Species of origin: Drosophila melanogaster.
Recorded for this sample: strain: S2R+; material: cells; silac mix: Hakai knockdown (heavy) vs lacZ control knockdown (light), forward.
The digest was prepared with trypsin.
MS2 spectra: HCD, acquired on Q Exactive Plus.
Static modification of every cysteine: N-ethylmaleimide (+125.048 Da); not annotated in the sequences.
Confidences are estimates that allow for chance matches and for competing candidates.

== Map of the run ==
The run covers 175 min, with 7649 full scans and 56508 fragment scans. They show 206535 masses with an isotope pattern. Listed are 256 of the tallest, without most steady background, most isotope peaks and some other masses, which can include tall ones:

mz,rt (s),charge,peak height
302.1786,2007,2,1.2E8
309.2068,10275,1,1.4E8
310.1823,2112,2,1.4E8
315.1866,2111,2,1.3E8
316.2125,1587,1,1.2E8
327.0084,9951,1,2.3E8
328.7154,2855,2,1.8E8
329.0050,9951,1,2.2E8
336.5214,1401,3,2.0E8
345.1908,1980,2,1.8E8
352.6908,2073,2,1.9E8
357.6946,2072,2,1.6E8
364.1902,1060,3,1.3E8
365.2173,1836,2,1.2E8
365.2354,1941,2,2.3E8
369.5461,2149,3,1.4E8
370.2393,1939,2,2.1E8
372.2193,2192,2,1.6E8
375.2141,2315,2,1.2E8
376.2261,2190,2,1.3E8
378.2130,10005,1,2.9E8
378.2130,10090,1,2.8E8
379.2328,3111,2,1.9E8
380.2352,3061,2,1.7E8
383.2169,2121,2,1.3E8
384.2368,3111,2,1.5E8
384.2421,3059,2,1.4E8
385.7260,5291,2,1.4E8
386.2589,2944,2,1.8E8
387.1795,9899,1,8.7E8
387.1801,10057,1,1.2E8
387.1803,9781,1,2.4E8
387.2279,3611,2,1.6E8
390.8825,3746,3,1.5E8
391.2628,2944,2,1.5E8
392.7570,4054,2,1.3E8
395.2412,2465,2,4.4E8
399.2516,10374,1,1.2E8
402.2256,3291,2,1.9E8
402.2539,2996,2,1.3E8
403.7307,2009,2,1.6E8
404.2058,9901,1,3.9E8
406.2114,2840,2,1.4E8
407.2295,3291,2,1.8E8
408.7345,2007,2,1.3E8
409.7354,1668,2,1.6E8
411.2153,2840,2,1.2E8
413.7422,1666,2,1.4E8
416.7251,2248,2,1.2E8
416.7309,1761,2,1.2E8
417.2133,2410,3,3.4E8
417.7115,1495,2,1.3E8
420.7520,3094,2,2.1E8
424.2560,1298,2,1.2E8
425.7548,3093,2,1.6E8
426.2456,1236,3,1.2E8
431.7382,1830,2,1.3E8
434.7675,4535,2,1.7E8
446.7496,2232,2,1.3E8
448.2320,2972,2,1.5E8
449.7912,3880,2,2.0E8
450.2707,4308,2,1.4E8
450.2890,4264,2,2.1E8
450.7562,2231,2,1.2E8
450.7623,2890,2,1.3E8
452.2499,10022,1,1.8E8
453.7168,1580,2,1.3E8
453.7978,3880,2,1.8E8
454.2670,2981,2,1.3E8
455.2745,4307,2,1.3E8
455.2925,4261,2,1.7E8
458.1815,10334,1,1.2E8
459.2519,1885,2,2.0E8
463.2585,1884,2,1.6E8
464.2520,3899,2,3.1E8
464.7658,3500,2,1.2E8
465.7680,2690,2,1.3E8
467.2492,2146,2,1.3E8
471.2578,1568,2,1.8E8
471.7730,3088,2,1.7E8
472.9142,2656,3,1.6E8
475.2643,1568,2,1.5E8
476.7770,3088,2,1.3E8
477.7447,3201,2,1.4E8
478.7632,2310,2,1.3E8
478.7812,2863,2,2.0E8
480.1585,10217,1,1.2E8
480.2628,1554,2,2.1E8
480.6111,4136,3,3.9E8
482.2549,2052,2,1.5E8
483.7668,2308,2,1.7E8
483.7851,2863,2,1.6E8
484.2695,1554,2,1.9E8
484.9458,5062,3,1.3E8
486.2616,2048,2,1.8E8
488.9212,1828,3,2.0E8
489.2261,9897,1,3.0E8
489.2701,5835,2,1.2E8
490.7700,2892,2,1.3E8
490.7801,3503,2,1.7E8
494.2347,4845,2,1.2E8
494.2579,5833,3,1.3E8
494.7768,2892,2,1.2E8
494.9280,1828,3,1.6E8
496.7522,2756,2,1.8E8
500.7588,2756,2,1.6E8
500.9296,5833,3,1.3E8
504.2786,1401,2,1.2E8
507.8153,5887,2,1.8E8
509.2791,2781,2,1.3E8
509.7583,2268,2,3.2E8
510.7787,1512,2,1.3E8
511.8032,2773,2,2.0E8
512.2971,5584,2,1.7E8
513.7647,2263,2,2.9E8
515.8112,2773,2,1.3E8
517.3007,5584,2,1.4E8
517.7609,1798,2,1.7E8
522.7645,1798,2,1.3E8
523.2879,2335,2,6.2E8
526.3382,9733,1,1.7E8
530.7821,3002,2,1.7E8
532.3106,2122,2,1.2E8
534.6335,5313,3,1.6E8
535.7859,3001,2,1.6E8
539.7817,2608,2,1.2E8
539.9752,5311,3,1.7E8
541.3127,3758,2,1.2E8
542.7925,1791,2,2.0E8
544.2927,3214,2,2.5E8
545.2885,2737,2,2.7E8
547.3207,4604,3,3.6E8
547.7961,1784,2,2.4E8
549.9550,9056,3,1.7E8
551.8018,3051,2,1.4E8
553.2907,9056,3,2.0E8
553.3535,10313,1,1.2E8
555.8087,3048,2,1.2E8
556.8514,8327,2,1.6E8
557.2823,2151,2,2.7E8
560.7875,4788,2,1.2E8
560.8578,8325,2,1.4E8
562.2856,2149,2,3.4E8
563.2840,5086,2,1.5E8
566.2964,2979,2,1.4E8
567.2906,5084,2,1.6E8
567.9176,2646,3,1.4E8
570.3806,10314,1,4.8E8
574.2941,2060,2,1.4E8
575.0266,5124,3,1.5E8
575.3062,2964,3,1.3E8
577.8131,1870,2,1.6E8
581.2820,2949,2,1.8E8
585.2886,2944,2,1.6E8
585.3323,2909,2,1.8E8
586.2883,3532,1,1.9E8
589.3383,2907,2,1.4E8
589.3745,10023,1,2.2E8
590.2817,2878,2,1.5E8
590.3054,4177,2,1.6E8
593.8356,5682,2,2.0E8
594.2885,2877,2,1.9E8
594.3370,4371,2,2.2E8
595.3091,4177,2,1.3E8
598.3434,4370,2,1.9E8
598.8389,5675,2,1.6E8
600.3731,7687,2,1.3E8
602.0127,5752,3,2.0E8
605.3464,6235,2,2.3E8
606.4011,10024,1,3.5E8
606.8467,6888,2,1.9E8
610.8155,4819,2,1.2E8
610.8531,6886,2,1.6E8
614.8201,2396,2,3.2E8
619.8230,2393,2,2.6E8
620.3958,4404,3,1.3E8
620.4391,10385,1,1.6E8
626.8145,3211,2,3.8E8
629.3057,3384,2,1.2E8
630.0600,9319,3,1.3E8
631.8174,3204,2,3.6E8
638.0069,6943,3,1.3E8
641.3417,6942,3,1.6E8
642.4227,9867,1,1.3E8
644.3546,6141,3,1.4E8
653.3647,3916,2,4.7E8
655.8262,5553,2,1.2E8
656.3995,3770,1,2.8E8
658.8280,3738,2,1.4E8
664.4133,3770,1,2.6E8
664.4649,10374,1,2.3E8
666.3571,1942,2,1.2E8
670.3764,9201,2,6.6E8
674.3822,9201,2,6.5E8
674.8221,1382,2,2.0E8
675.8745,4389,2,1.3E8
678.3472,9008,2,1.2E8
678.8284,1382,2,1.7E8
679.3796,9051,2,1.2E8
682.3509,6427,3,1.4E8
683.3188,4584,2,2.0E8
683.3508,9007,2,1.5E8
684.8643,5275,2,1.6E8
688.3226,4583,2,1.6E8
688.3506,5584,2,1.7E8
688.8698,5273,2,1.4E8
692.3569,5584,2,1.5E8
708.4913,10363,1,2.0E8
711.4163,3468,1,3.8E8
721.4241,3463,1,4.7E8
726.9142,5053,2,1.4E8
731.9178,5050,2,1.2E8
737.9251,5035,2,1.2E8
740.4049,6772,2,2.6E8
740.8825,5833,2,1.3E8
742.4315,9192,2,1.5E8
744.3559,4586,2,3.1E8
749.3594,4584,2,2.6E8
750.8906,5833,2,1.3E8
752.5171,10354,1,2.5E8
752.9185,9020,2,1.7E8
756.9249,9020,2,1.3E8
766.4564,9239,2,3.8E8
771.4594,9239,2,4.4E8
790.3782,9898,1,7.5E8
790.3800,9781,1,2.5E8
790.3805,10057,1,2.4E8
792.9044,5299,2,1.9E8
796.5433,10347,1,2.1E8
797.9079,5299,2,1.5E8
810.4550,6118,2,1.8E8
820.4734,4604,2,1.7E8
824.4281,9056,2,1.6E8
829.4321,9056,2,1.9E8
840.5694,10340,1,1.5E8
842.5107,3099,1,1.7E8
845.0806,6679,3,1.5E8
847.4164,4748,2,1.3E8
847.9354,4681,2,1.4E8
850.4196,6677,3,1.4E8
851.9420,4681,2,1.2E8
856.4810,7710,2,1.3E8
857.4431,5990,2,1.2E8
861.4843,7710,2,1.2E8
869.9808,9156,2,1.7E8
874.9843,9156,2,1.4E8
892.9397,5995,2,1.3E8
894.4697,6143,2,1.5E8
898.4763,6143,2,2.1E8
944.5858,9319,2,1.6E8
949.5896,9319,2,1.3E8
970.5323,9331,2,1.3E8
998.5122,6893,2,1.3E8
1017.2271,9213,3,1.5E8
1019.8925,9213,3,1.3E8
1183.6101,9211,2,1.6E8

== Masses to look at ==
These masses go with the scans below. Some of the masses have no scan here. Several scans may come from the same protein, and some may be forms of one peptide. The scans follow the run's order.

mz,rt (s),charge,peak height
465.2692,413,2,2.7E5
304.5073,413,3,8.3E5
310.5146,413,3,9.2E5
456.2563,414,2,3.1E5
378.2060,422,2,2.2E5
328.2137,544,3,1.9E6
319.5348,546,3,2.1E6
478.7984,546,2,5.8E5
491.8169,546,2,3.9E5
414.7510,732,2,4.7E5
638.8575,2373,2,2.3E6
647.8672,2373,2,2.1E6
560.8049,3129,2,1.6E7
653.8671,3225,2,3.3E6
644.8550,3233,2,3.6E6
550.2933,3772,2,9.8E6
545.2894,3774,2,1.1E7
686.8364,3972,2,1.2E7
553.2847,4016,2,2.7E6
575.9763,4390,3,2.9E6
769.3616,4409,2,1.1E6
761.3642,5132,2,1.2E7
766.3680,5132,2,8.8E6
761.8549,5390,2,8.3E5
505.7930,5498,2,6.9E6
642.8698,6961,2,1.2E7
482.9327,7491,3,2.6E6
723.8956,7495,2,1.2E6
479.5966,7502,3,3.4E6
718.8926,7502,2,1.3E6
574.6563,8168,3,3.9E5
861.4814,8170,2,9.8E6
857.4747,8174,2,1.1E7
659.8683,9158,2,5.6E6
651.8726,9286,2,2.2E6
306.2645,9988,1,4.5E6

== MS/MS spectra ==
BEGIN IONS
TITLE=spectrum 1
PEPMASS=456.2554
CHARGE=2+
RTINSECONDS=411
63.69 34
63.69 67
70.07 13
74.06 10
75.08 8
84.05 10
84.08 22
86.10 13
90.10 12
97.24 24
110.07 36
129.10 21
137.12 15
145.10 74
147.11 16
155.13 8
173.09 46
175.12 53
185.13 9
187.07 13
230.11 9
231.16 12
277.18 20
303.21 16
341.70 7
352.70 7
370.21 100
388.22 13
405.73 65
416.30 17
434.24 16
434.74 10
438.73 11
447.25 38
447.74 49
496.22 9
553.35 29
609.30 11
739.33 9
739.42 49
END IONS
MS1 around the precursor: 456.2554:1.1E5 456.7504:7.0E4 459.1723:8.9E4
Potential peptides:
#1 TAGEHLKR (90%)
Protein: Signal recognition particle subunit SRP68 (Srp68, Q9VSS2)
Fragment matches: 175.12 y1, 303.21 y2, 416.30 y3, 553.35 y4, 277.18 y4^2, 341.70 y5^2, 739.42 y6, 370.21 y6^2, 405.73 y7^2, 173.09 b2, 230.11 b3, 496.22 b5, 609.30 b6, 74.06 a1, 145.10 a2, 447.25 parent-H2O^2, 447.74 parent-NH3^2, 187.07 int(GE), 84.05 imm(E-H2O), 84.08 imm(K-NH3), 86.10 imm(L/I), 110.07 imm(H)

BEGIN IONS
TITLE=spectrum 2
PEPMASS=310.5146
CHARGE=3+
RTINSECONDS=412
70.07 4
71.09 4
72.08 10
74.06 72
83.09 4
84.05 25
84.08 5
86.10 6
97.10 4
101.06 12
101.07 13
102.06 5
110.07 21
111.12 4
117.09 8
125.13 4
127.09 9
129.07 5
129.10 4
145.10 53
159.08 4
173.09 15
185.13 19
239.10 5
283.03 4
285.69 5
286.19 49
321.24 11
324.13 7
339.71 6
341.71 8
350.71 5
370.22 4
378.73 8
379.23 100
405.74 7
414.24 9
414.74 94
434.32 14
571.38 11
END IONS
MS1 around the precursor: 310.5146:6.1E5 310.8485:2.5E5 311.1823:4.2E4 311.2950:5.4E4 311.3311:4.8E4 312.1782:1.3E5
Against scan 1, the neutral mass is about 18.03 Da heavier. Recurring here: that scan's b2. Shifted by that mass, divided by the ion's charge: scan 1's y2 to 321.24, y3 to 434.32, y4 to 571.38, y4^2 to 286.19, y5^2 to 350.71.
Potential peptides:
#1 TAGEHLK[Label:13C(6)15N(2)]R[Label:13C(6)15N(4)] (99%)
Protein: Signal recognition particle subunit SRP68 (Srp68, Q9VSS2)
Fragment matches: 185.13 y1, 321.24 y2, 434.32 y3, 571.38 y4, 286.19 y4^2, 350.71 y5^2, 379.23 y6^2, 414.74 y7^2, 173.09 b2, 341.71 y5-H2O^2, 370.22 y6-H2O^2, 405.74 y7-H2O^2, 74.06 a1, 145.10 a2, 101.07 int(AG-CO), 129.07 int(AG), 324.13 int(GEH), 84.05 imm(E-H2O), 86.10 imm(L/I), 102.06 imm(E), 110.07 imm(H)

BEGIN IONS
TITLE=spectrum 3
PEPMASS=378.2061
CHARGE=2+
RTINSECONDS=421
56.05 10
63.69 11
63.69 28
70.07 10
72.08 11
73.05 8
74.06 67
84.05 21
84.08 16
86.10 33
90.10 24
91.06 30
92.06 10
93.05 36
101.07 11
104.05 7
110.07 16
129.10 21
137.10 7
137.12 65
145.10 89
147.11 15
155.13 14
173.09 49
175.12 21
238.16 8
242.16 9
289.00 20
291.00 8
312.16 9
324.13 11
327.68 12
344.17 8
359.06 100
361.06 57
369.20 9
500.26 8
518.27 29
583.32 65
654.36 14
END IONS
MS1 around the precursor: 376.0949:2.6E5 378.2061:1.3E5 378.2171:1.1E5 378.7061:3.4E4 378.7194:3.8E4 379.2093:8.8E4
Against scan 1, the neutral mass is about 156.10 Da lighter. The peaks in common include scan 1's b2. Moved by the same mass, divided by the ion's charge: scan 1's y2 to 147.11 (y1 here), y6 to 583.32 (y5 here), y7^2 to 327.68 (y6^2 here).
Potential peptides:
#1 TAGEHLK (90%)
Protein: Signal recognition particle subunit SRP68 (Srp68, Q9VSS2)
Fragment matches: 147.11 y1, 583.32 y5, 654.36 y6, 327.68 y6^2, 173.09 b2, 129.10 y1-H2O, 74.06 a1, 145.10 a2, 369.20 parent-H2O^2, 324.13 int(GEH), 84.05 imm(E-H2O), 84.08 imm(K-NH3), 86.10 imm(L/I), 110.07 imm(H)

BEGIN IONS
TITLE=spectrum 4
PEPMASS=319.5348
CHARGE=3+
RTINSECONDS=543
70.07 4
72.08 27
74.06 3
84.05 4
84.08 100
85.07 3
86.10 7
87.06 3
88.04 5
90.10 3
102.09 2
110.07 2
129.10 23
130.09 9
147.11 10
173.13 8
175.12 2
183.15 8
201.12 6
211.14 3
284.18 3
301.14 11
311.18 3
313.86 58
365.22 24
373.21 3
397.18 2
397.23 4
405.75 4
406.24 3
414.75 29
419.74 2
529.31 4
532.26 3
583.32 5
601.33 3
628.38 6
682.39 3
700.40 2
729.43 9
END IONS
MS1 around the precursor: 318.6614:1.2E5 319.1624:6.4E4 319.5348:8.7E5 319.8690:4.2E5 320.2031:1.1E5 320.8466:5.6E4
Potential peptides:
#1 KVTVRPEK (99%)
Protein: Signal recognition particle subunit SRP68 (Srp68, Q9VSS2)
Fragment matches: 147.11 y1, 74.06 y1^2, 373.21 y3, 529.31 y4, 628.38 y5, 729.43 y6, 365.22 y6^2, 414.75 y7^2, 405.75 b7^2, 129.10 y1-H2O, 130.09 y1-NH3, 406.24 y7-NH3^2, 211.14 b2-NH3, 284.18 b5-NH3^2, 397.23 b7-NH3^2, 313.86 parent-NH3^3, 173.13 int(VT-CO), 201.12 int(VT), 70.07 imm(P), 72.08 imm(V), 84.05 imm(E-H2O), 84.08 imm(K-NH3)

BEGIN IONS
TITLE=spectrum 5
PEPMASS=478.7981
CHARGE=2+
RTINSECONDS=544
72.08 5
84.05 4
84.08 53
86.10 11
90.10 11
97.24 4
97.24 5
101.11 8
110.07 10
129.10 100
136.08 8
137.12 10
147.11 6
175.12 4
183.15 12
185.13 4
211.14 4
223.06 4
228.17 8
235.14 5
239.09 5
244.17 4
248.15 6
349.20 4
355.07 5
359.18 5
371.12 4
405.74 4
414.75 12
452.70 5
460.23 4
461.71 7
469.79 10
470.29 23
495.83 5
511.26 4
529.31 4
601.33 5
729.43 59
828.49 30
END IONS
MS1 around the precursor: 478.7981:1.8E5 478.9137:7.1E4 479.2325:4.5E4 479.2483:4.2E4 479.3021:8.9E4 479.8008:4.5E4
The same neutral mass as scan 4, in a different charge state and at about the same time. Shared peaks include that scan's b7^2, y1, y4, y6 and y7^2.
Potential peptides:
#1 KVTVRPEK (95%)
Protein: Signal recognition particle subunit SRP68 (Srp68, Q9VSS2)
Fragment matches: 147.11 y1, 529.31 y4, 729.43 y6, 828.49 y7, 414.75 y7^2, 228.17 b2, 405.74 b7^2, 129.10 y1-H2O, 211.14 b2-NH3, 101.11 a1, 469.79 parent-H2O^2, 470.29 parent-NH3^2, 72.08 imm(V), 84.05 imm(E-H2O), 84.08 imm(K-NH3)

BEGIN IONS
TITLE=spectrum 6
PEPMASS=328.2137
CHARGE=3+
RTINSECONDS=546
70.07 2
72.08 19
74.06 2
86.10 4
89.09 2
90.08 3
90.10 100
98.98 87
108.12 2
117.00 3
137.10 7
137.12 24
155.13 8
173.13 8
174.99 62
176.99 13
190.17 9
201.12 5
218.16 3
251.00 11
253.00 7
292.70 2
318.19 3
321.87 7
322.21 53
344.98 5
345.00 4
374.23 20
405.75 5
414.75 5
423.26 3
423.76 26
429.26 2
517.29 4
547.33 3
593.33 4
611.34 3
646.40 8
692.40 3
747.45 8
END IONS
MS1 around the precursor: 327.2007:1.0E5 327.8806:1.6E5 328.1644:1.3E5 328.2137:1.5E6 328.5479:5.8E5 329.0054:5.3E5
Potential peptides:
#1 K[Label:13C(6)15N(2)]VTVR[Label:13C(6)15N(4)]PEK[Label:13C(6)15N(2)] (99%)
Protein: Signal recognition particle subunit SRP68 (Srp68, Q9VSS2)
Fragment matches: 155.13 y1, 547.33 y4, 646.40 y5, 747.45 y6, 374.23 y6^2, 423.76 y7^2, 414.75 b7^2, 137.12 y1-H2O, 70.07 imm(P), 72.08 imm(V), 74.06 imm(T)

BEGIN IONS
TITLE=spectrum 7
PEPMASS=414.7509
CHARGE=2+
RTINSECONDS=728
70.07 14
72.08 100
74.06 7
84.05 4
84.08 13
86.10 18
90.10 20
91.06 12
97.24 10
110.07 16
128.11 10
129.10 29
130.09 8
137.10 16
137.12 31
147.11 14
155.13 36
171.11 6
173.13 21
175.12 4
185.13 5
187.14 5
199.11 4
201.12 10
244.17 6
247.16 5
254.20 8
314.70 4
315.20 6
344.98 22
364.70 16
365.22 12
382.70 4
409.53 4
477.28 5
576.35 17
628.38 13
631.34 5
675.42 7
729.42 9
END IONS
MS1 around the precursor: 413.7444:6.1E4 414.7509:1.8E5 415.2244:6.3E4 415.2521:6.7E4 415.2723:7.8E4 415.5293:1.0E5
Against scan 4, the neutral mass is about 128.10 Da lighter. The peaks in common include scan 4's y1, y5, y6 and y6^2.
Potential peptides:
#1 VTVRPEK (90%)
Protein: Signal recognition particle subunit SRP68 (Srp68, Q9VSS2)
Fragment matches: 147.11 y1, 628.38 y5, 729.42 y6, 365.22 y6^2, 201.12 b2, 129.10 y1-H2O, 130.09 y1-NH3, 173.13 a2, 70.07 imm(P), 72.08 imm(V), 74.06 imm(T), 84.05 imm(E-H2O), 84.08 imm(K-NH3)

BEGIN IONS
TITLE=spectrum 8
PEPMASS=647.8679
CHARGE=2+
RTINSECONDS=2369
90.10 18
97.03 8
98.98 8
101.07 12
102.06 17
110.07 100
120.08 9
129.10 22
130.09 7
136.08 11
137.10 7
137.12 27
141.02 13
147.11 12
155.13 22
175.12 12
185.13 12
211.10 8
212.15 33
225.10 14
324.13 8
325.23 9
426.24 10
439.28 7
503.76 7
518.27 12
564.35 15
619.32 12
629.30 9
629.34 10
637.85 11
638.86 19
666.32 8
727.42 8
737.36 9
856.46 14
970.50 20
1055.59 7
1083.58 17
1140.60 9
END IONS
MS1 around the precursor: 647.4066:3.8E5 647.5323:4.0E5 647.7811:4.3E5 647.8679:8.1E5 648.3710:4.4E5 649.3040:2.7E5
Potential peptides:
#1 R[Label:13C(6)15N(4)]AQVVYENLGK[Label:13C(6)15N(2)] (99%)
Protein: Signal recognition particle subunit SRP68 (Srp68, Q9VSS2)
Fragment matches: 155.13 y1, 212.15 y2, 325.23 y3, 439.28 y4, 564.35 b5, 727.42 b6, 856.46 b7, 970.50 b8, 1083.58 b9, 1140.60 b10, 137.12 y1-H2O, 1055.59 a9, 638.86 parent-H2O^2, 101.07 imm(Q), 102.06 imm(E), 136.08 imm(Y)

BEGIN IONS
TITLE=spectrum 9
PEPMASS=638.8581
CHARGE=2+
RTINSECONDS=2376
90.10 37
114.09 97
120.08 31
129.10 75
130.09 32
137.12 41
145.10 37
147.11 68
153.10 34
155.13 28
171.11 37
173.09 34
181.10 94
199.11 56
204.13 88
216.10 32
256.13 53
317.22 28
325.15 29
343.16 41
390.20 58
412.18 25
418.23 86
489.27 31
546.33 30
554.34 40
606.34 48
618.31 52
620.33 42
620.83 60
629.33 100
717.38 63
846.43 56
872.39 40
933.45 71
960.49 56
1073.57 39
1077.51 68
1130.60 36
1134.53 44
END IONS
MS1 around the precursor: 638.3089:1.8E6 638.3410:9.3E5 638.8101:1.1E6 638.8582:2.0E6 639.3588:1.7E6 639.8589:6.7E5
Potential peptides:
#1 RAQVVYENLGK (70%)
Protein: Signal recognition particle subunit SRP68 (Srp68, Q9VSS2), if the peptide is right
Fragment matches: 147.11 y1, 204.13 y2, 317.22 y3, 554.34 b5, 960.49 b8, 1073.57 b9, 1130.60 b10, 129.10 y1-H2O, 130.09 y1-NH3

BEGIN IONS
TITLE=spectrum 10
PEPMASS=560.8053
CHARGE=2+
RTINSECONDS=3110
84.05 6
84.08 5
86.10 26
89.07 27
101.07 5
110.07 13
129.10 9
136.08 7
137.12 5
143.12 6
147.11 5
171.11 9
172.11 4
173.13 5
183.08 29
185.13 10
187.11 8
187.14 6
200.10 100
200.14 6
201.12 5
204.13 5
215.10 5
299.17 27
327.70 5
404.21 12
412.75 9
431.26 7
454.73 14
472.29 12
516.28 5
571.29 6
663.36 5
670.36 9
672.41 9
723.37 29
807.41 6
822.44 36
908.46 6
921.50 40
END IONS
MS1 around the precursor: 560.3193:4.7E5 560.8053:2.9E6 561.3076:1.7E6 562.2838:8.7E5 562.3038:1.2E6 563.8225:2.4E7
Potential peptides:
#1 AQVVYENLGK (99%)
Protein: Signal recognition particle subunit SRP68 (Srp68, Q9VSS2)
Fragment matches: 147.11 y1, 204.13 y2, 431.26 y4, 723.37 y6, 822.44 y7, 921.50 y8, 200.10 b2, 299.17 b3, 129.10 y1-H2O, 187.11 y2-NH3, 516.28 y9-H2O^2, 183.08 b2-NH3, 172.11 a2, 143.12 int(LG-CO), 171.11 int(LG), 84.05 imm(E-H2O), 84.08 imm(K-NH3), 86.10 imm(L/I), 101.07 imm(Q), 136.08 imm(Y)

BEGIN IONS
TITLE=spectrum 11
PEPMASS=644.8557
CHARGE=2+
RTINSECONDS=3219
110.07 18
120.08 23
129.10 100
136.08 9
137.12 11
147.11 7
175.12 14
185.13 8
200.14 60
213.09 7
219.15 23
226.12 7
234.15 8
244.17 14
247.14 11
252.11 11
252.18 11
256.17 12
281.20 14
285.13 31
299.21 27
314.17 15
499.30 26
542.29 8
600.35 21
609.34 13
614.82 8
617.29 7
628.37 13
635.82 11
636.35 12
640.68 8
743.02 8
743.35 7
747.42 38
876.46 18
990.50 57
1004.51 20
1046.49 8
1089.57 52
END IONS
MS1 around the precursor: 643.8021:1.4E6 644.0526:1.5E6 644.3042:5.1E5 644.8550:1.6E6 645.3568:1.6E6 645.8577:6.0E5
Potential peptides:
#1 AKVNEFTPNLR (99%)
Protein: Signal recognition particle subunit SRP68 (Srp68, Q9VSS2)
Fragment matches: 175.12 y1, 499.30 y4, 600.35 y5, 747.42 y6, 876.46 y7, 990.50 y8, 1089.57 y9, 609.34 y10^2, 200.14 b2, 299.21 b3, 542.29 b5, 281.20 b3-H2O, 636.35 parent-NH3^2, 120.08 imm(F)

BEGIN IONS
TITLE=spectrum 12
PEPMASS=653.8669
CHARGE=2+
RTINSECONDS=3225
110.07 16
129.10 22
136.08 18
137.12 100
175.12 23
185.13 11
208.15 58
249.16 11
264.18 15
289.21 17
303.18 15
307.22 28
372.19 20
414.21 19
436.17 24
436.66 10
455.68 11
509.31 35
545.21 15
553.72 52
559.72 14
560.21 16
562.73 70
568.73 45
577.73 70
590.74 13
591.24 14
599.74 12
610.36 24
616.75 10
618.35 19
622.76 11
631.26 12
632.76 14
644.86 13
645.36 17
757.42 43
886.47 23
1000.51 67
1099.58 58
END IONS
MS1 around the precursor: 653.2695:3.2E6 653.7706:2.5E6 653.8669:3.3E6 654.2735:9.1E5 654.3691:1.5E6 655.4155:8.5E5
Potential peptides:
#1 AK[Label:13C(6)15N(2)]VNEFTPNLR[Label:13C(6)15N(4)] (99%)
Protein: Signal recognition particle subunit SRP68 (Srp68, Q9VSS2)
Fragment matches: 185.13 y1, 509.31 y4, 610.36 y5, 757.42 y6, 886.47 y7, 1000.51 y8, 1099.58 y9, 618.35 y10^2, 208.15 b2, 307.22 b3, 289.21 b3-H2O, 644.86 parent-H2O^2, 645.36 parent-NH3^2

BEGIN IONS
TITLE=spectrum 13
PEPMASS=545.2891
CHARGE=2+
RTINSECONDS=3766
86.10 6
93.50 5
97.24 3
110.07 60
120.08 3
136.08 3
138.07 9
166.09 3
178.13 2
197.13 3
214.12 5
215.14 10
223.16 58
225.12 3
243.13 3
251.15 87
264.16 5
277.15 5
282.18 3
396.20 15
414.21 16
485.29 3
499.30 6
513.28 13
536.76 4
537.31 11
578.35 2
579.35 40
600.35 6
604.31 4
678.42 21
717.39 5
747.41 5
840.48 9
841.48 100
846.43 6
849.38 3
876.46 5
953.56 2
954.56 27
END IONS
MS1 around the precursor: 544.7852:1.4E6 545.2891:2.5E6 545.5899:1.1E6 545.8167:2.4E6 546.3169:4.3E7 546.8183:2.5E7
Against scan 11, the neutral mass is about 199.13 Da lighter. The peaks in common include scan 11's y4, y5, y6 and y7.
Potential peptides:
#1 VNEFTPNLR (90%)
Protein: Signal recognition particle subunit SRP68 (Srp68, Q9VSS2)
Fragment matches: 499.30 y4, 600.35 y5, 747.41 y6, 876.46 y7, 214.12 b2, 86.10 imm(L/I), 120.08 imm(F)

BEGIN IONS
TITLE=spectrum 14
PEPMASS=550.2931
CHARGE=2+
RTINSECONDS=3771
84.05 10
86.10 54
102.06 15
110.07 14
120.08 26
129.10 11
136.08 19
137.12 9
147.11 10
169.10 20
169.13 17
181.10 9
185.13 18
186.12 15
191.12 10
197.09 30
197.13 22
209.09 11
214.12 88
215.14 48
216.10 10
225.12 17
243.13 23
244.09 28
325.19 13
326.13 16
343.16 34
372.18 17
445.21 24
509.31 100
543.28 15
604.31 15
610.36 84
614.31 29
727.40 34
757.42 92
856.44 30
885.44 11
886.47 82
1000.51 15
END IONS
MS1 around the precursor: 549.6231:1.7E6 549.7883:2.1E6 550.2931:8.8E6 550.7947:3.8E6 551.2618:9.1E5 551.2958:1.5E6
Compared with scan 13, the neutral mass is about 10.01 Da heavier. Recurring here: that scan's b2. Shifted by that mass: that scan's y4 to 509.31, y5 to 610.36, y6 to 757.42, y7 to 886.47.
Potential peptides:
#1 VNEFTPNLR[Label:13C(6)15N(4)] (99%)
Protein: Signal recognition particle subunit SRP68 (Srp68, Q9VSS2)
Fragment matches: 185.13 y1, 509.31 y4, 610.36 y5, 757.42 y6, 886.47 y7, 1000.51 y8, 214.12 b2, 343.16 b3, 197.09 b2-NH3, 326.13 b3-NH3, 186.12 a2, 216.10 int(NE-CO), 244.09 int(NE), 325.19 int(PNL), 84.05 imm(E-H2O), 86.10 imm(L/I), 102.06 imm(E), 120.08 imm(F)

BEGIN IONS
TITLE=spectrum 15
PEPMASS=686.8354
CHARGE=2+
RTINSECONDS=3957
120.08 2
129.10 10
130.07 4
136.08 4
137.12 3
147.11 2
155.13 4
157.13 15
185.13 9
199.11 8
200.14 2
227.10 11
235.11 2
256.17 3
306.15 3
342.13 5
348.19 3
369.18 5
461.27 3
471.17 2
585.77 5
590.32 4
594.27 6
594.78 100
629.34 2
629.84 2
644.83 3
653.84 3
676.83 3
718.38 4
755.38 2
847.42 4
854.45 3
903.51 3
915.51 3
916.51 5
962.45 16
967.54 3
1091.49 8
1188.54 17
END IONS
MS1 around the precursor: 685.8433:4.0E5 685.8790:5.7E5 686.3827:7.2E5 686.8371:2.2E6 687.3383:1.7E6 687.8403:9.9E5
Potential peptides:
#1 ALPEDEQELYR[Label:13C(6)15N(4)] (99%)
Protein: Signal recognition particle subunit SRP68 (Srp68, Q9VSS2)
Fragment matches: 348.19 y2, 461.27 y3, 590.32 y4, 718.38 y5, 847.42 y6, 962.45 y7, 1091.49 y8, 594.78 y9^2, 185.13 b2, 1188.54 b10, 585.77 y9-H2O^2, 157.13 a2, 199.11 int(PE-CO), 227.10 int(PE), 342.13 int(PED), 471.17 int(PEDE), 136.08 imm(Y)

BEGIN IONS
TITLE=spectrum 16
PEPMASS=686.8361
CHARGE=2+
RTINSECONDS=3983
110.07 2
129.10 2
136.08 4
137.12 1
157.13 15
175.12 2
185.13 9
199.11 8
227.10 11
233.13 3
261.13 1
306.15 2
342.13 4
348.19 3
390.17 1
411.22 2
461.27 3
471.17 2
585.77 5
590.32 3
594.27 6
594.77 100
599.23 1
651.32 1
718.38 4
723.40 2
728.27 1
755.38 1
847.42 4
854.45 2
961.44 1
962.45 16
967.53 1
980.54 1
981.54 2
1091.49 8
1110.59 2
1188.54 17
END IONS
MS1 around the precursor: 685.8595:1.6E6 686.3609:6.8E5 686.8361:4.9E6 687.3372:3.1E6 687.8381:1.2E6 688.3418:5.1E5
The same precursor as scan 15 and at about the same time. Shared peaks include that scan's y2, y3, y4, y5, y6, y7, y8 and y9^2.
Potential peptides:
#1 ALPEDEQELYR[Label:13C(6)15N(4)] (99%)
Protein: Signal recognition particle subunit SRP68 (Srp68, Q9VSS2)
Fragment matches: 348.19 y2, 461.27 y3, 590.32 y4, 718.38 y5, 847.42 y6, 962.45 y7, 1091.49 y8, 594.77 y9^2, 651.32 y10^2, 185.13 b2, 411.22 b4, 1188.54 b10, 585.77 y9-H2O^2, 157.13 a2, 199.11 int(PE-CO), 227.10 int(PE), 342.13 int(PED), 471.17 int(PEDE), 599.23 int(PEDEQ), 728.27 int(PEDEQE), 136.08 imm(Y)

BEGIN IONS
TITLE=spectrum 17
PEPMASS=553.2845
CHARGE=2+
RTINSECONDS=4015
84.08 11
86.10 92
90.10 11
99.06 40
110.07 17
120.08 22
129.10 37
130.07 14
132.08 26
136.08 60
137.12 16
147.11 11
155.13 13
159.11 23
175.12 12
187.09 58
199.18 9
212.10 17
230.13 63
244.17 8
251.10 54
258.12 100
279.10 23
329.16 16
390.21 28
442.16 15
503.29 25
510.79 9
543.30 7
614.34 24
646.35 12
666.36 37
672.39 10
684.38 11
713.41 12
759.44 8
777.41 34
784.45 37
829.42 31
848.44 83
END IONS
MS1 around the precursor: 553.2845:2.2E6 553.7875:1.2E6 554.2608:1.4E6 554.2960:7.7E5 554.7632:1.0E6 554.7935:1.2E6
Potential peptides:
#1 AWAYAM[Oxidation]QLK[Label:13C(6)15N(2)] (99%)
Protein: Signal recognition particle subunit SRP68 (Srp68, Q9VSS2)
Fragment matches: 155.13 y1, 543.30 y4, 614.34 y5, 777.41 y6, 848.44 y7, 258.12 b2, 329.16 b3, 137.12 y1-H2O, 713.41 y6-CH4SO, 784.45 y7-CH4SO, 230.13 a2, 86.10 imm(L/I), 136.08 imm(Y)

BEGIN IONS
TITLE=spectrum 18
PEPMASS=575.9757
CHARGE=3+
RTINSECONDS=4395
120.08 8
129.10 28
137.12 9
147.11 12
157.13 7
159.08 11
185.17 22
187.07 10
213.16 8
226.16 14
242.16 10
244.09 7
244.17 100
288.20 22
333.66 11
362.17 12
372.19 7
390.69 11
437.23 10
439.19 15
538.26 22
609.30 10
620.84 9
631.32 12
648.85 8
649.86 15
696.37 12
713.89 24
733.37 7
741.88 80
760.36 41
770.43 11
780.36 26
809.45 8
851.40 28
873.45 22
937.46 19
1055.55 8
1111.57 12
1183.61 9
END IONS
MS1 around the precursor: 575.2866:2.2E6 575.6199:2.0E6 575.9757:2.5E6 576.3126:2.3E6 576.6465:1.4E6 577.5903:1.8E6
Potential peptides:
#1 DAIQAVRDEIKQDPK (90%)
Protein: Signal recognition particle subunit SRP68 (Srp68, Q9VSS2)
Fragment matches: 147.11 y1, 244.17 y2, 649.86 y11^2, 713.89 y12^2, 770.43 y13^2, 187.07 b2, 1111.57 b10, 741.88 b13^2, 129.10 y1-H2O, 226.16 y2-H2O, 733.37 b13-NH3^2, 159.08 a2, 372.19 int(KQD)

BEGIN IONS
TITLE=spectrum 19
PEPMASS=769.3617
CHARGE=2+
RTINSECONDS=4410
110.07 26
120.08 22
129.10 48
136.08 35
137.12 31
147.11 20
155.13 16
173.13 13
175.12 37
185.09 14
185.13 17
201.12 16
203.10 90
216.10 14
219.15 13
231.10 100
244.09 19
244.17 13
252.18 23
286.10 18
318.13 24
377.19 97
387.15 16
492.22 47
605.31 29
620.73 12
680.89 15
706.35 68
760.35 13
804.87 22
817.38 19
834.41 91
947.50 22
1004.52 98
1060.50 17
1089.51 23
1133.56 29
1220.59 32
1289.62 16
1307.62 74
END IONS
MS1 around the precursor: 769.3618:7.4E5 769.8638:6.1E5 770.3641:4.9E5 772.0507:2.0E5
Potential peptides:
#1 TESSEGLQTIDW[Oxidation]R (90%)
Protein: Signal recognition particle subunit SRP68 (Srp68, Q9VSS2)
Fragment matches: 175.12 y1, 377.19 y2, 492.22 y3, 605.31 y4, 706.35 y5, 834.41 y6, 947.50 y7, 1004.52 y8, 1133.56 y9, 1220.59 y10, 1307.62 y11, 231.10 b2, 318.13 b3, 817.38 y6-NH3, 1289.62 y11-H2O, 387.15 b4-H2O, 203.10 a2, 760.35 parent-H2O^2

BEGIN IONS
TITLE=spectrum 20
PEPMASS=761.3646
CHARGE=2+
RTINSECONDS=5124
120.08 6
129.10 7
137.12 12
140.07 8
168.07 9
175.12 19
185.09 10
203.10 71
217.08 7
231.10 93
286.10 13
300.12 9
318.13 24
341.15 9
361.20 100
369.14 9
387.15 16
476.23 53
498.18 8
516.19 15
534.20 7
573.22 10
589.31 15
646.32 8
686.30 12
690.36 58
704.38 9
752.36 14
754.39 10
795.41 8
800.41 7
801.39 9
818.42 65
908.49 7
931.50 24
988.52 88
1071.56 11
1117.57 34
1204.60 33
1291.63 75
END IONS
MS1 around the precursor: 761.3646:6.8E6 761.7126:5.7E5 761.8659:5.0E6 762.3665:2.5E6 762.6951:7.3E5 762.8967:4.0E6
Compared with scan 19, this peptide measures about 15.99 Da lighter. Shared peaks include that scan's b2, b3 and y1. Moved by the same mass: scan 19's y2 to 361.20, y3 to 476.23, y4 to 589.31, y5 to 690.36, y6 to 818.42.
Potential peptides:
#1 TESSEGLQTIDWR (99%)
Protein: Signal recognition particle subunit SRP68 (Srp68, Q9VSS2)
Fragment matches: 175.12 y1, 361.20 y2, 476.23 y3, 589.31 y4, 690.36 y5, 818.42 y6, 931.50 y7, 988.52 y8, 1117.57 y9, 1204.60 y10, 1291.63 y11, 646.32 y11^2, 231.10 b2, 318.13 b3, 534.20 b5, 800.41 y6-H2O, 801.39 y6-NH3, 300.12 b3-H2O, 387.15 b4-H2O, 516.19 b5-H2O, 573.22 b6-H2O, 686.30 b7-H2O, 203.10 a2, 752.36 parent-H2O^2, 217.08 int(ES)

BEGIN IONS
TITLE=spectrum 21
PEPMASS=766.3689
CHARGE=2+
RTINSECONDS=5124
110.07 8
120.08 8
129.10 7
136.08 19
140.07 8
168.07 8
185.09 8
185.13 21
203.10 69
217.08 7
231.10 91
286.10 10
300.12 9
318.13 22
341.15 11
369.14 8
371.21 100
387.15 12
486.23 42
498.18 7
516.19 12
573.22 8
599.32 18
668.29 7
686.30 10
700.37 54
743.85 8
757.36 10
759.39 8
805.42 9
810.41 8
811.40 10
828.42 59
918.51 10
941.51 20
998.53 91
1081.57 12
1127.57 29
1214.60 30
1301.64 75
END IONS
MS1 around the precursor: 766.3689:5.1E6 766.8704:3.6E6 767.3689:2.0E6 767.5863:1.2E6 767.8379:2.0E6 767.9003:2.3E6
Compared with scan 20, the neutral mass is about 10.01 Da heavier. Shared peaks include that scan's b2 and b3. Moved by the same mass: scan 20's y1 to 185.13, y2 to 371.21, y3 to 486.23, y4 to 599.32, y5 to 700.37.
Potential peptides:
#1 TESSEGLQTIDWR[Label:13C(6)15N(4)] (99%)
Protein: Signal recognition particle subunit SRP68 (Srp68, Q9VSS2)
Fragment matches: 185.13 y1, 371.21 y2, 486.23 y3, 599.32 y4, 700.37 y5, 828.42 y6, 941.51 y7, 998.53 y8, 1127.57 y9, 1214.60 y10, 1301.64 y11, 231.10 b2, 318.13 b3, 810.41 y6-H2O, 811.40 y6-NH3, 300.12 b3-H2O, 387.15 b4-H2O, 516.19 b5-H2O, 573.22 b6-H2O, 686.30 b7-H2O, 203.10 a2, 757.36 parent-H2O^2, 217.08 int(ES)

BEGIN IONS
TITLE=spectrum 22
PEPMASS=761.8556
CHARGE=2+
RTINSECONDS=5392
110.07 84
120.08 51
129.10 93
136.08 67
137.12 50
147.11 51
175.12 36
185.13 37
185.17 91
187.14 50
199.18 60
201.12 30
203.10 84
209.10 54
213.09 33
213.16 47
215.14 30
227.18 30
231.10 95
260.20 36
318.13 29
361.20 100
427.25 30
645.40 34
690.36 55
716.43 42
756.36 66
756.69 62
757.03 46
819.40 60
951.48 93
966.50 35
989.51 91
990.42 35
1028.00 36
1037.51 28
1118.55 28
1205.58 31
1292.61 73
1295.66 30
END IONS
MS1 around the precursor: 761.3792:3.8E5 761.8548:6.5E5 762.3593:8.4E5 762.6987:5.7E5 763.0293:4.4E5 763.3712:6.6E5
Against scan 20, the neutral mass is about 0.98 Da heavier. Recurring here: that scan's b2, b3, y1, y2 and y5. Moved by the same mass: that scan's y6 to 819.40, y8 to 989.51, y9 to 1118.55, y10 to 1205.58, y11 to 1292.61.
Potential peptides:
#1 TESSEGLQ[Deamidated]TIDWR (99%)
Protein: Signal recognition particle subunit SRP68 (Srp68, Q9VSS2)
Fragment matches: 175.12 y1, 361.20 y2, 690.36 y5, 819.40 y6, 989.51 y8, 1118.55 y9, 1205.58 y10, 1292.61 y11, 231.10 b2, 318.13 b3, 213.09 b2-H2O, 203.10 a2

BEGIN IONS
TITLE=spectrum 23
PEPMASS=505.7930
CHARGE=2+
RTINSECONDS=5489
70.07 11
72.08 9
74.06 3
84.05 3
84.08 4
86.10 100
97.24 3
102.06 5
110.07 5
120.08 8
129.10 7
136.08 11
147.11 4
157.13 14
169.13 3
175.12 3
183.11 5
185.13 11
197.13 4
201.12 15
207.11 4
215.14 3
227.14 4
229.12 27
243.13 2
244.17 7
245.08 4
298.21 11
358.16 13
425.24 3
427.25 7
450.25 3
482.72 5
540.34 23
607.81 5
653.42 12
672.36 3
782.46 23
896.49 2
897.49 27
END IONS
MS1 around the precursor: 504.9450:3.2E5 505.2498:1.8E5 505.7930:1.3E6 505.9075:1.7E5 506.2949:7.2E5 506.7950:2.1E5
Potential peptides:
#1 IDEILELR[Label:13C(6)15N(4)] (99%)
Protein: Signal recognition particle subunit SRP68 (Srp68, Q9VSS2)
Fragment matches: 185.13 y1, 298.21 y2, 427.25 y3, 540.34 y4, 653.42 y5, 782.46 y6, 897.49 y7, 229.12 b2, 358.16 b3, 201.12 a2, 215.14 int(EI-CO), 243.13 int(EI), 245.08 int(DE), 84.05 imm(E-H2O), 86.10 imm(L/I), 102.06 imm(E)

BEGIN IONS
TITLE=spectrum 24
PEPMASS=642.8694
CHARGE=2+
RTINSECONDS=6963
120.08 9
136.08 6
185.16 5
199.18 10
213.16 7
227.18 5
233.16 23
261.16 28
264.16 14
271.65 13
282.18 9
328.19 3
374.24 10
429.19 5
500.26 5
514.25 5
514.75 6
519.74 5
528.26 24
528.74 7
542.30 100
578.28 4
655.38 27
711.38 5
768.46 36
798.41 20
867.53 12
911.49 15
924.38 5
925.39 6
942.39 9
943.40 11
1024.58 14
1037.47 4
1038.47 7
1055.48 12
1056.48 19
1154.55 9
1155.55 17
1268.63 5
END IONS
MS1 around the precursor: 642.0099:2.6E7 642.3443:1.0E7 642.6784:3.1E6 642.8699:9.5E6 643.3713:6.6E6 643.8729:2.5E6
Potential peptides:
#1 LFLLSAQELDK[Label:13C(6)15N(2)] (80%)
Protein: Signal recognition particle subunit SRP68 (Srp68, Q9VSS2), if the peptide is right
Fragment matches: 711.38 y6, 798.41 y7, 911.49 y8, 1024.58 y9, 261.16 b2, 374.24 b3, 233.16 a2, 120.08 imm(F)

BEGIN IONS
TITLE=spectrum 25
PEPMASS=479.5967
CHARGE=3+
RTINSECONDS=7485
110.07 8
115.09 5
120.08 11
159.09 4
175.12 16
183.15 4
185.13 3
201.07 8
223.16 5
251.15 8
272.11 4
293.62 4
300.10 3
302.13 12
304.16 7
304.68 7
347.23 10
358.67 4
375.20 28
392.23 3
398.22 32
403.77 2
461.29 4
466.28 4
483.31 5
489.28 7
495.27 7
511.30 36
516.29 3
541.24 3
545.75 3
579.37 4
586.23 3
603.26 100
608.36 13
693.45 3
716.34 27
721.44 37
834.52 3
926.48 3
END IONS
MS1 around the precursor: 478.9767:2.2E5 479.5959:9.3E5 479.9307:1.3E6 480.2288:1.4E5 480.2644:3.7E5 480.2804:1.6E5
Potential peptides:
#1 FIHIPLICAER (99%)
Protein: Signal recognition particle subunit SRP68 (Srp68, Q9VSS2)
Fragment matches: 175.12 y1, 304.16 y2, 375.20 y3, 603.26 y4, 302.13 y4^2, 716.34 y5, 358.67 y5^2, 926.48 y7, 398.22 b3, 511.30 b4, 608.36 b5, 304.68 b5^2, 721.44 b6, 834.52 b7, 586.23 y4-NH3, 293.62 y4-NH3^2, 483.31 a4, 693.45 a6, 223.16 int(IH-CO), 251.15 int(IH), 272.11 int(CA-CO), 300.10 int(CA), 461.29 int(IHIP), 110.07 imm(H), 120.08 imm(F)

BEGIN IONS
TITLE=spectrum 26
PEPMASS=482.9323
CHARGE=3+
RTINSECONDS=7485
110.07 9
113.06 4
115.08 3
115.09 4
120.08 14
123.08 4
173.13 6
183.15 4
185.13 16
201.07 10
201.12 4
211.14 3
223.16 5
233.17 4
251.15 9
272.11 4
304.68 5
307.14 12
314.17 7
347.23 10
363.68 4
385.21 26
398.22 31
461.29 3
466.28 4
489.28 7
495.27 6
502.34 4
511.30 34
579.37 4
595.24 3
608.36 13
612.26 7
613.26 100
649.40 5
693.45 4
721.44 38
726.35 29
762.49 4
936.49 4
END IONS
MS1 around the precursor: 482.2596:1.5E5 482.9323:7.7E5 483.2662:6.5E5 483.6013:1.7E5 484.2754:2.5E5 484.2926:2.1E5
Relative to scan 25, the neutral mass is about 10.01 Da heavier. Shared peaks include that scan's b3, b4, b5, b5^2 and b6. Shifted by that mass, divided by the ion's charge: scan 25's y1 to 185.13, y2 to 314.17, y3 to 385.21, y4 to 613.26, y4^2 to 307.14.
Potential peptides:
#1 FIHIPLICAER[Label:13C(6)15N(4)] (99%)
Protein: Signal recognition particle subunit SRP68 (Srp68, Q9VSS2)
Fragment matches: 185.13 y1, 314.17 y2, 385.21 y3, 613.26 y4, 307.14 y4^2, 726.35 y5, 363.68 y5^2, 936.49 y7, 398.22 b3, 511.30 b4, 608.36 b5, 304.68 b5^2, 721.44 b6, 233.17 a2, 693.45 a6, 183.15 int(IP-CO), 211.14 int(IP), 223.16 int(IH-CO), 251.15 int(IH), 461.29 int(IHIP), 110.07 imm(H), 120.08 imm(F)

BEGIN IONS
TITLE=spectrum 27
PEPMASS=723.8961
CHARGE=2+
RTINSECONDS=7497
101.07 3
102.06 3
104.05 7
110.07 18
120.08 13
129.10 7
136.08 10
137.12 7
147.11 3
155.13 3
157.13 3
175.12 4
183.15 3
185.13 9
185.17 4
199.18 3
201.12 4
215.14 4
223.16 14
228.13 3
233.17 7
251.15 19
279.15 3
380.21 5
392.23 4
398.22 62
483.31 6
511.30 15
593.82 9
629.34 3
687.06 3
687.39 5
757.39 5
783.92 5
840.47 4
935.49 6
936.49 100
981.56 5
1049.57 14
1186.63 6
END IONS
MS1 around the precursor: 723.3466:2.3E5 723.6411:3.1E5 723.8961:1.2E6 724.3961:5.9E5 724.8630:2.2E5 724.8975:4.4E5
Same neutral mass as scan 26, at another charge and at about the same time. Recurring here: that scan's b3, b4, y1 and y7.
Potential peptides:
#1 FIHIPLICAER[Label:13C(6)15N(4)] (80%)
Protein: Signal recognition particle subunit SRP68 (Srp68, Q9VSS2), if the peptide is right
Fragment matches: 185.13 y1, 936.49 y7, 1049.57 y8, 1186.63 y9, 593.82 y9^2, 398.22 b3, 511.30 b4, 380.21 b3-H2O, 233.17 a2, 483.31 a4, 223.16 int(IH-CO), 251.15 int(IH), 102.06 imm(E), 110.07 imm(H), 120.08 imm(F)

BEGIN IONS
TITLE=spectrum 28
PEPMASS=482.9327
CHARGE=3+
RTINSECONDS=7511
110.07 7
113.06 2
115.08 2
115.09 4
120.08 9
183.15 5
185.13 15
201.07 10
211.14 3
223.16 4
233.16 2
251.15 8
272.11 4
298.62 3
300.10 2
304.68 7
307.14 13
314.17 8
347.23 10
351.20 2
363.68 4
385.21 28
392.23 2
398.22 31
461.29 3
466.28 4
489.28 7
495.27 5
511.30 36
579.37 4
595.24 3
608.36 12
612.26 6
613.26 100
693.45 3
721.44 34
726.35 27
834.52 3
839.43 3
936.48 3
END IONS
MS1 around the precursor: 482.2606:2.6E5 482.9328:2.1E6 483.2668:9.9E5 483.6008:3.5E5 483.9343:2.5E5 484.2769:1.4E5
The same precursor as scan 26 and at about the same time. The peaks in common include that scan's y1, y2, y3, y4, y4^2, y5, y5^2 and y7.
Potential peptides:
#1 FIHIPLICAER[Label:13C(6)15N(4)] (99%)
Protein: Signal recognition particle subunit SRP68 (Srp68, Q9VSS2)
Fragment matches: 185.13 y1, 314.17 y2, 385.21 y3, 613.26 y4, 307.14 y4^2, 726.35 y5, 363.68 y5^2, 839.43 y6, 936.48 y7, 398.22 b3, 511.30 b4, 608.36 b5, 304.68 b5^2, 721.44 b6, 834.52 b7, 298.62 y4-NH3^2, 233.16 a2, 693.45 a6, 183.15 int(IP-CO), 211.14 int(IP), 223.16 int(IH-CO), 251.15 int(IH), 272.11 int(CA-CO), 300.10 int(CA), 461.29 int(IHIP), 110.07 imm(H), 120.08 imm(F)

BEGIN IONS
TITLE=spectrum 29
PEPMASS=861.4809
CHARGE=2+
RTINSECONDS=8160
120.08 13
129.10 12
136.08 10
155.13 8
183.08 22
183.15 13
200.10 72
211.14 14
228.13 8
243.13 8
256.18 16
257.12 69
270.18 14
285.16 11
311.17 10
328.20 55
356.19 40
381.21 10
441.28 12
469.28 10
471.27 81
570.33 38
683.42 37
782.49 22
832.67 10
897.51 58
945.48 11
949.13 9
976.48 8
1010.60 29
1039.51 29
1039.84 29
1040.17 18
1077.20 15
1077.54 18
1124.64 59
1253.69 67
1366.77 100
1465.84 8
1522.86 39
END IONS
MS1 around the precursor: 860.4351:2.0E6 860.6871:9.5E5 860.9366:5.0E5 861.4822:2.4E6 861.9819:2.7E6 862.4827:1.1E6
Potential peptides:
#1 AQGVLENLDVLVSQTK[Label:13C(6)15N(2)] (99%)
Protein: Signal recognition particle subunit SRP68 (Srp68, Q9VSS2)
Fragment matches: 155.13 y1, 256.18 y2, 471.27 y4, 570.33 y5, 683.42 y6, 782.49 y7, 897.51 y8, 1010.60 y9, 1124.64 y10, 1253.69 y11, 1366.77 y12, 1465.84 y13, 1522.86 y14, 200.10 b2, 257.12 b3, 356.19 b4, 469.28 b5, 183.08 b2-NH3, 328.20 a4, 441.28 a5, 228.13 int(NL), 243.13 int(LE), 270.18 int(GVL), 285.16 int(QGV)

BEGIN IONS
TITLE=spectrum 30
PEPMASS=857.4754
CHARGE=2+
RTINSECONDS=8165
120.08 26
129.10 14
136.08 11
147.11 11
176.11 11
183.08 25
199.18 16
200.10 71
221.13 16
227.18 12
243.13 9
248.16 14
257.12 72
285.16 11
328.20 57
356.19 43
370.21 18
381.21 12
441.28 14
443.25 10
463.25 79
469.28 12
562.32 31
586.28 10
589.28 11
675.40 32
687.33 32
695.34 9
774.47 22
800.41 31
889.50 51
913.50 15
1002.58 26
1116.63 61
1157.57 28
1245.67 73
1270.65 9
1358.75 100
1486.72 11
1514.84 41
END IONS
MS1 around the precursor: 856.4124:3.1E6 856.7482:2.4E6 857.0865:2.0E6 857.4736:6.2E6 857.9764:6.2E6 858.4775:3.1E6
Against scan 29, the neutral mass is about 8.01 Da lighter. Shared peaks include that scan's b2, b3, b4 and b5. Shifted by that mass: that scan's y1 to 147.11, y2 to 248.16, y4 to 463.25, y5 to 562.32, y6 to 675.40.
Potential peptides:
#1 AQGVLENLDVLVSQTK (99%)
Protein: Signal recognition particle subunit SRP68 (Srp68, Q9VSS2)
Fragment matches: 147.11 y1, 248.16 y2, 463.25 y4, 562.32 y5, 675.40 y6, 774.47 y7, 889.50 y8, 1002.58 y9, 1116.63 y10, 1245.67 y11, 1358.75 y12, 1514.84 y14, 200.10 b2, 257.12 b3, 356.19 b4, 469.28 b5, 129.10 y1-H2O, 183.08 b2-NH3, 695.34 b7-NH3, 328.20 a4, 441.28 a5, 243.13 int(LE), 285.16 int(QGV)

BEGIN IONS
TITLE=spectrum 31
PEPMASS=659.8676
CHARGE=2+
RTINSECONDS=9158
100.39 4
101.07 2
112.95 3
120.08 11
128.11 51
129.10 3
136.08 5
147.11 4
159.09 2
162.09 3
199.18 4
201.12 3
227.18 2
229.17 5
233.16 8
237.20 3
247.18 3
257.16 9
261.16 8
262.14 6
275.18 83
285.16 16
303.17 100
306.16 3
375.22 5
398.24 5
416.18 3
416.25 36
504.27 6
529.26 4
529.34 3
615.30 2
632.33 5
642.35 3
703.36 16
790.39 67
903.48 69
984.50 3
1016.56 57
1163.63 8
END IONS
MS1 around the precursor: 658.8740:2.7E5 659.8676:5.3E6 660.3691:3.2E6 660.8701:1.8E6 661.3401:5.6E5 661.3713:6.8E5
Potential peptides:
#1 [Acetyl]-LFLLSAQELDK (80%)
Protein: Signal recognition particle subunit SRP68 (Srp68, Q9VSS2), if the peptide is right
Fragment matches: 147.11 y1, 262.14 y2, 375.22 y3, 504.27 y4, 632.33 y5, 703.36 y6, 790.39 y7, 903.48 y8, 1016.56 y9, 1163.63 y10, 303.17 b2, 416.25 b3, 529.34 b4, 129.10 y1-H2O, 615.30 y5-NH3, 285.16 b2-H2O, 398.24 b3-H2O, 128.11 a1, 275.18 a2, 199.18 int(LL-CO), 201.12 int(LS), 227.18 int(LL), 233.16 int(FL-CO), 261.16 int(FL), 416.18 int(SAQE), 101.07 imm(Q), 120.08 imm(F)

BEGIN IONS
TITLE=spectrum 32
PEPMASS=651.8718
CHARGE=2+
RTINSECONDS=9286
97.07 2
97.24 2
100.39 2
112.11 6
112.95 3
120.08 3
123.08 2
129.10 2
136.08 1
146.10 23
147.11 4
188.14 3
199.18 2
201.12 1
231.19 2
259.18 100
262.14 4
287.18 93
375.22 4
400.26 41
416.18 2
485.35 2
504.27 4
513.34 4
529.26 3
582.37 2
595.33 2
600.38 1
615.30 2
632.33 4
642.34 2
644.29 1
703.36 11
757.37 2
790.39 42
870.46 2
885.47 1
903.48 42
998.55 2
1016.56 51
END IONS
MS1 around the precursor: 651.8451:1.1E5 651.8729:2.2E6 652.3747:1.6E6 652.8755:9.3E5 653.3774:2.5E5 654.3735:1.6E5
Potential peptides:
#1 [Delta:H(2)C(2)]-LFLLSAQELDK (70%)
Protein: Signal recognition particle subunit SRP68 (Srp68, Q9VSS2), if the peptide is right
Fragment matches: 147.11 y1, 262.14 y2, 375.22 y3, 504.27 y4, 632.33 y5, 703.36 y6, 790.39 y7, 903.48 y8, 1016.56 y9, 287.18 b2, 400.26 b3, 513.34 b4, 600.38 b5, 129.10 y1-H2O, 615.30 y5-NH3, 885.47 y8-H2O, 998.55 y9-H2O, 582.37 b5-H2O, 112.11 a1, 259.18 a2, 485.35 a4, 201.12 int(LS), 416.18 int(SAQE), 120.08 imm(F)

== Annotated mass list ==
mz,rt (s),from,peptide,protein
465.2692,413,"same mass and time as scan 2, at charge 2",TAGEHLK[Label:13C(6)15N(2)]R[Label:13C(6)15N(4)],Srp68
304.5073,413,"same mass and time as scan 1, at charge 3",TAGEHLKR,Srp68
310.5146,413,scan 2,TAGEHLK[Label:13C(6)15N(2)]R[Label:13C(6)15N(4)],Srp68
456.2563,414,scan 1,TAGEHLKR,Srp68
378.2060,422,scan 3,TAGEHLK,Srp68
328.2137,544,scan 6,K[Label:13C(6)15N(2)]VTVR[Label:13C(6)15N(4)]PEK[Label:13C(6)15N(2)],Srp68
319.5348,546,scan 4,KVTVRPEK,Srp68
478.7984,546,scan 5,KVTVRPEK,Srp68
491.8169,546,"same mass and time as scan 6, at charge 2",K[Label:13C(6)15N(2)]VTVR[Label:13C(6)15N(4)]PEK[Label:13C(6)15N(2)],Srp68
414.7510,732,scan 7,VTVRPEK,Srp68
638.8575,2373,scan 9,RAQVVYENLGK (uncertain),"Srp68, if the peptide is right"
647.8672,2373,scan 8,R[Label:13C(6)15N(4)]AQVVYENLGK[Label:13C(6)15N(2)],Srp68
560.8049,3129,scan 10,AQVVYENLGK,Srp68
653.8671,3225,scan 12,AK[Label:13C(6)15N(2)]VNEFTPNLR[Label:13C(6)15N(4)],Srp68
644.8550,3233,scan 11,AKVNEFTPNLR,Srp68
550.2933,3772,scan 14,VNEFTPNLR[Label:13C(6)15N(4)],Srp68
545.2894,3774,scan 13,VNEFTPNLR,Srp68
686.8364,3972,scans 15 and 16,ALPEDEQELYR[Label:13C(6)15N(4)],Srp68
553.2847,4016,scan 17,AWAYAM[Oxidation]QLK[Label:13C(6)15N(2)],Srp68
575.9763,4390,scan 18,DAIQAVRDEIKQDPK,Srp68
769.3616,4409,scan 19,TESSEGLQTIDW[Oxidation]R,Srp68
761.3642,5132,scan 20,TESSEGLQTIDWR,Srp68
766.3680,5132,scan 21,TESSEGLQTIDWR[Label:13C(6)15N(4)],Srp68
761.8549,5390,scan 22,TESSEGLQ[Deamidated]TIDWR,Srp68
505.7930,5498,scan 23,IDEILELR[Label:13C(6)15N(4)],Srp68
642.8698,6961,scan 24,LFLLSAQELDK[Label:13C(6)15N(2)] (uncertain),"Srp68, if the peptide is right"
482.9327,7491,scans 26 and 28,FIHIPLICAER[Label:13C(6)15N(4)],Srp68
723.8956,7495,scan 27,FIHIPLICAER[Label:13C(6)15N(4)] (uncertain),"Srp68, if the peptide is right"
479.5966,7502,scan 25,FIHIPLICAER,Srp68
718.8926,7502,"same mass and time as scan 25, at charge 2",FIHIPLICAER,Srp68
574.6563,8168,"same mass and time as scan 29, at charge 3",AQGVLENLDVLVSQTK[Label:13C(6)15N(2)],Srp68
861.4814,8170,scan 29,AQGVLENLDVLVSQTK[Label:13C(6)15N(2)],Srp68
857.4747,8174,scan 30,AQGVLENLDVLVSQTK,Srp68
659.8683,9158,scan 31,[Acetyl]-LFLLSAQELDK (uncertain),"Srp68, if the peptide is right"
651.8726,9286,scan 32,[Delta:H(2)C(2)]-LFLLSAQELDK (uncertain),"Srp68, if the peptide is right"
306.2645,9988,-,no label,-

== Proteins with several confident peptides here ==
- Scans 1, 2, 3, 4, 5, 6, 7, 8, 10, 11, 12, 13, 14, 15, 16, 17, 18, 19, 20, 21, 22, 23, 25, 26, 28, 29 and 30: 15 peptides of Signal recognition particle subunit SRP68 (Srp68, Q9VSS2). These scans cover residues 98-117, 181-220, 235-271, 274-281 and 318-332 of its 604 residues. Scans 9, 24, 27, 31 and 32 may belong here too.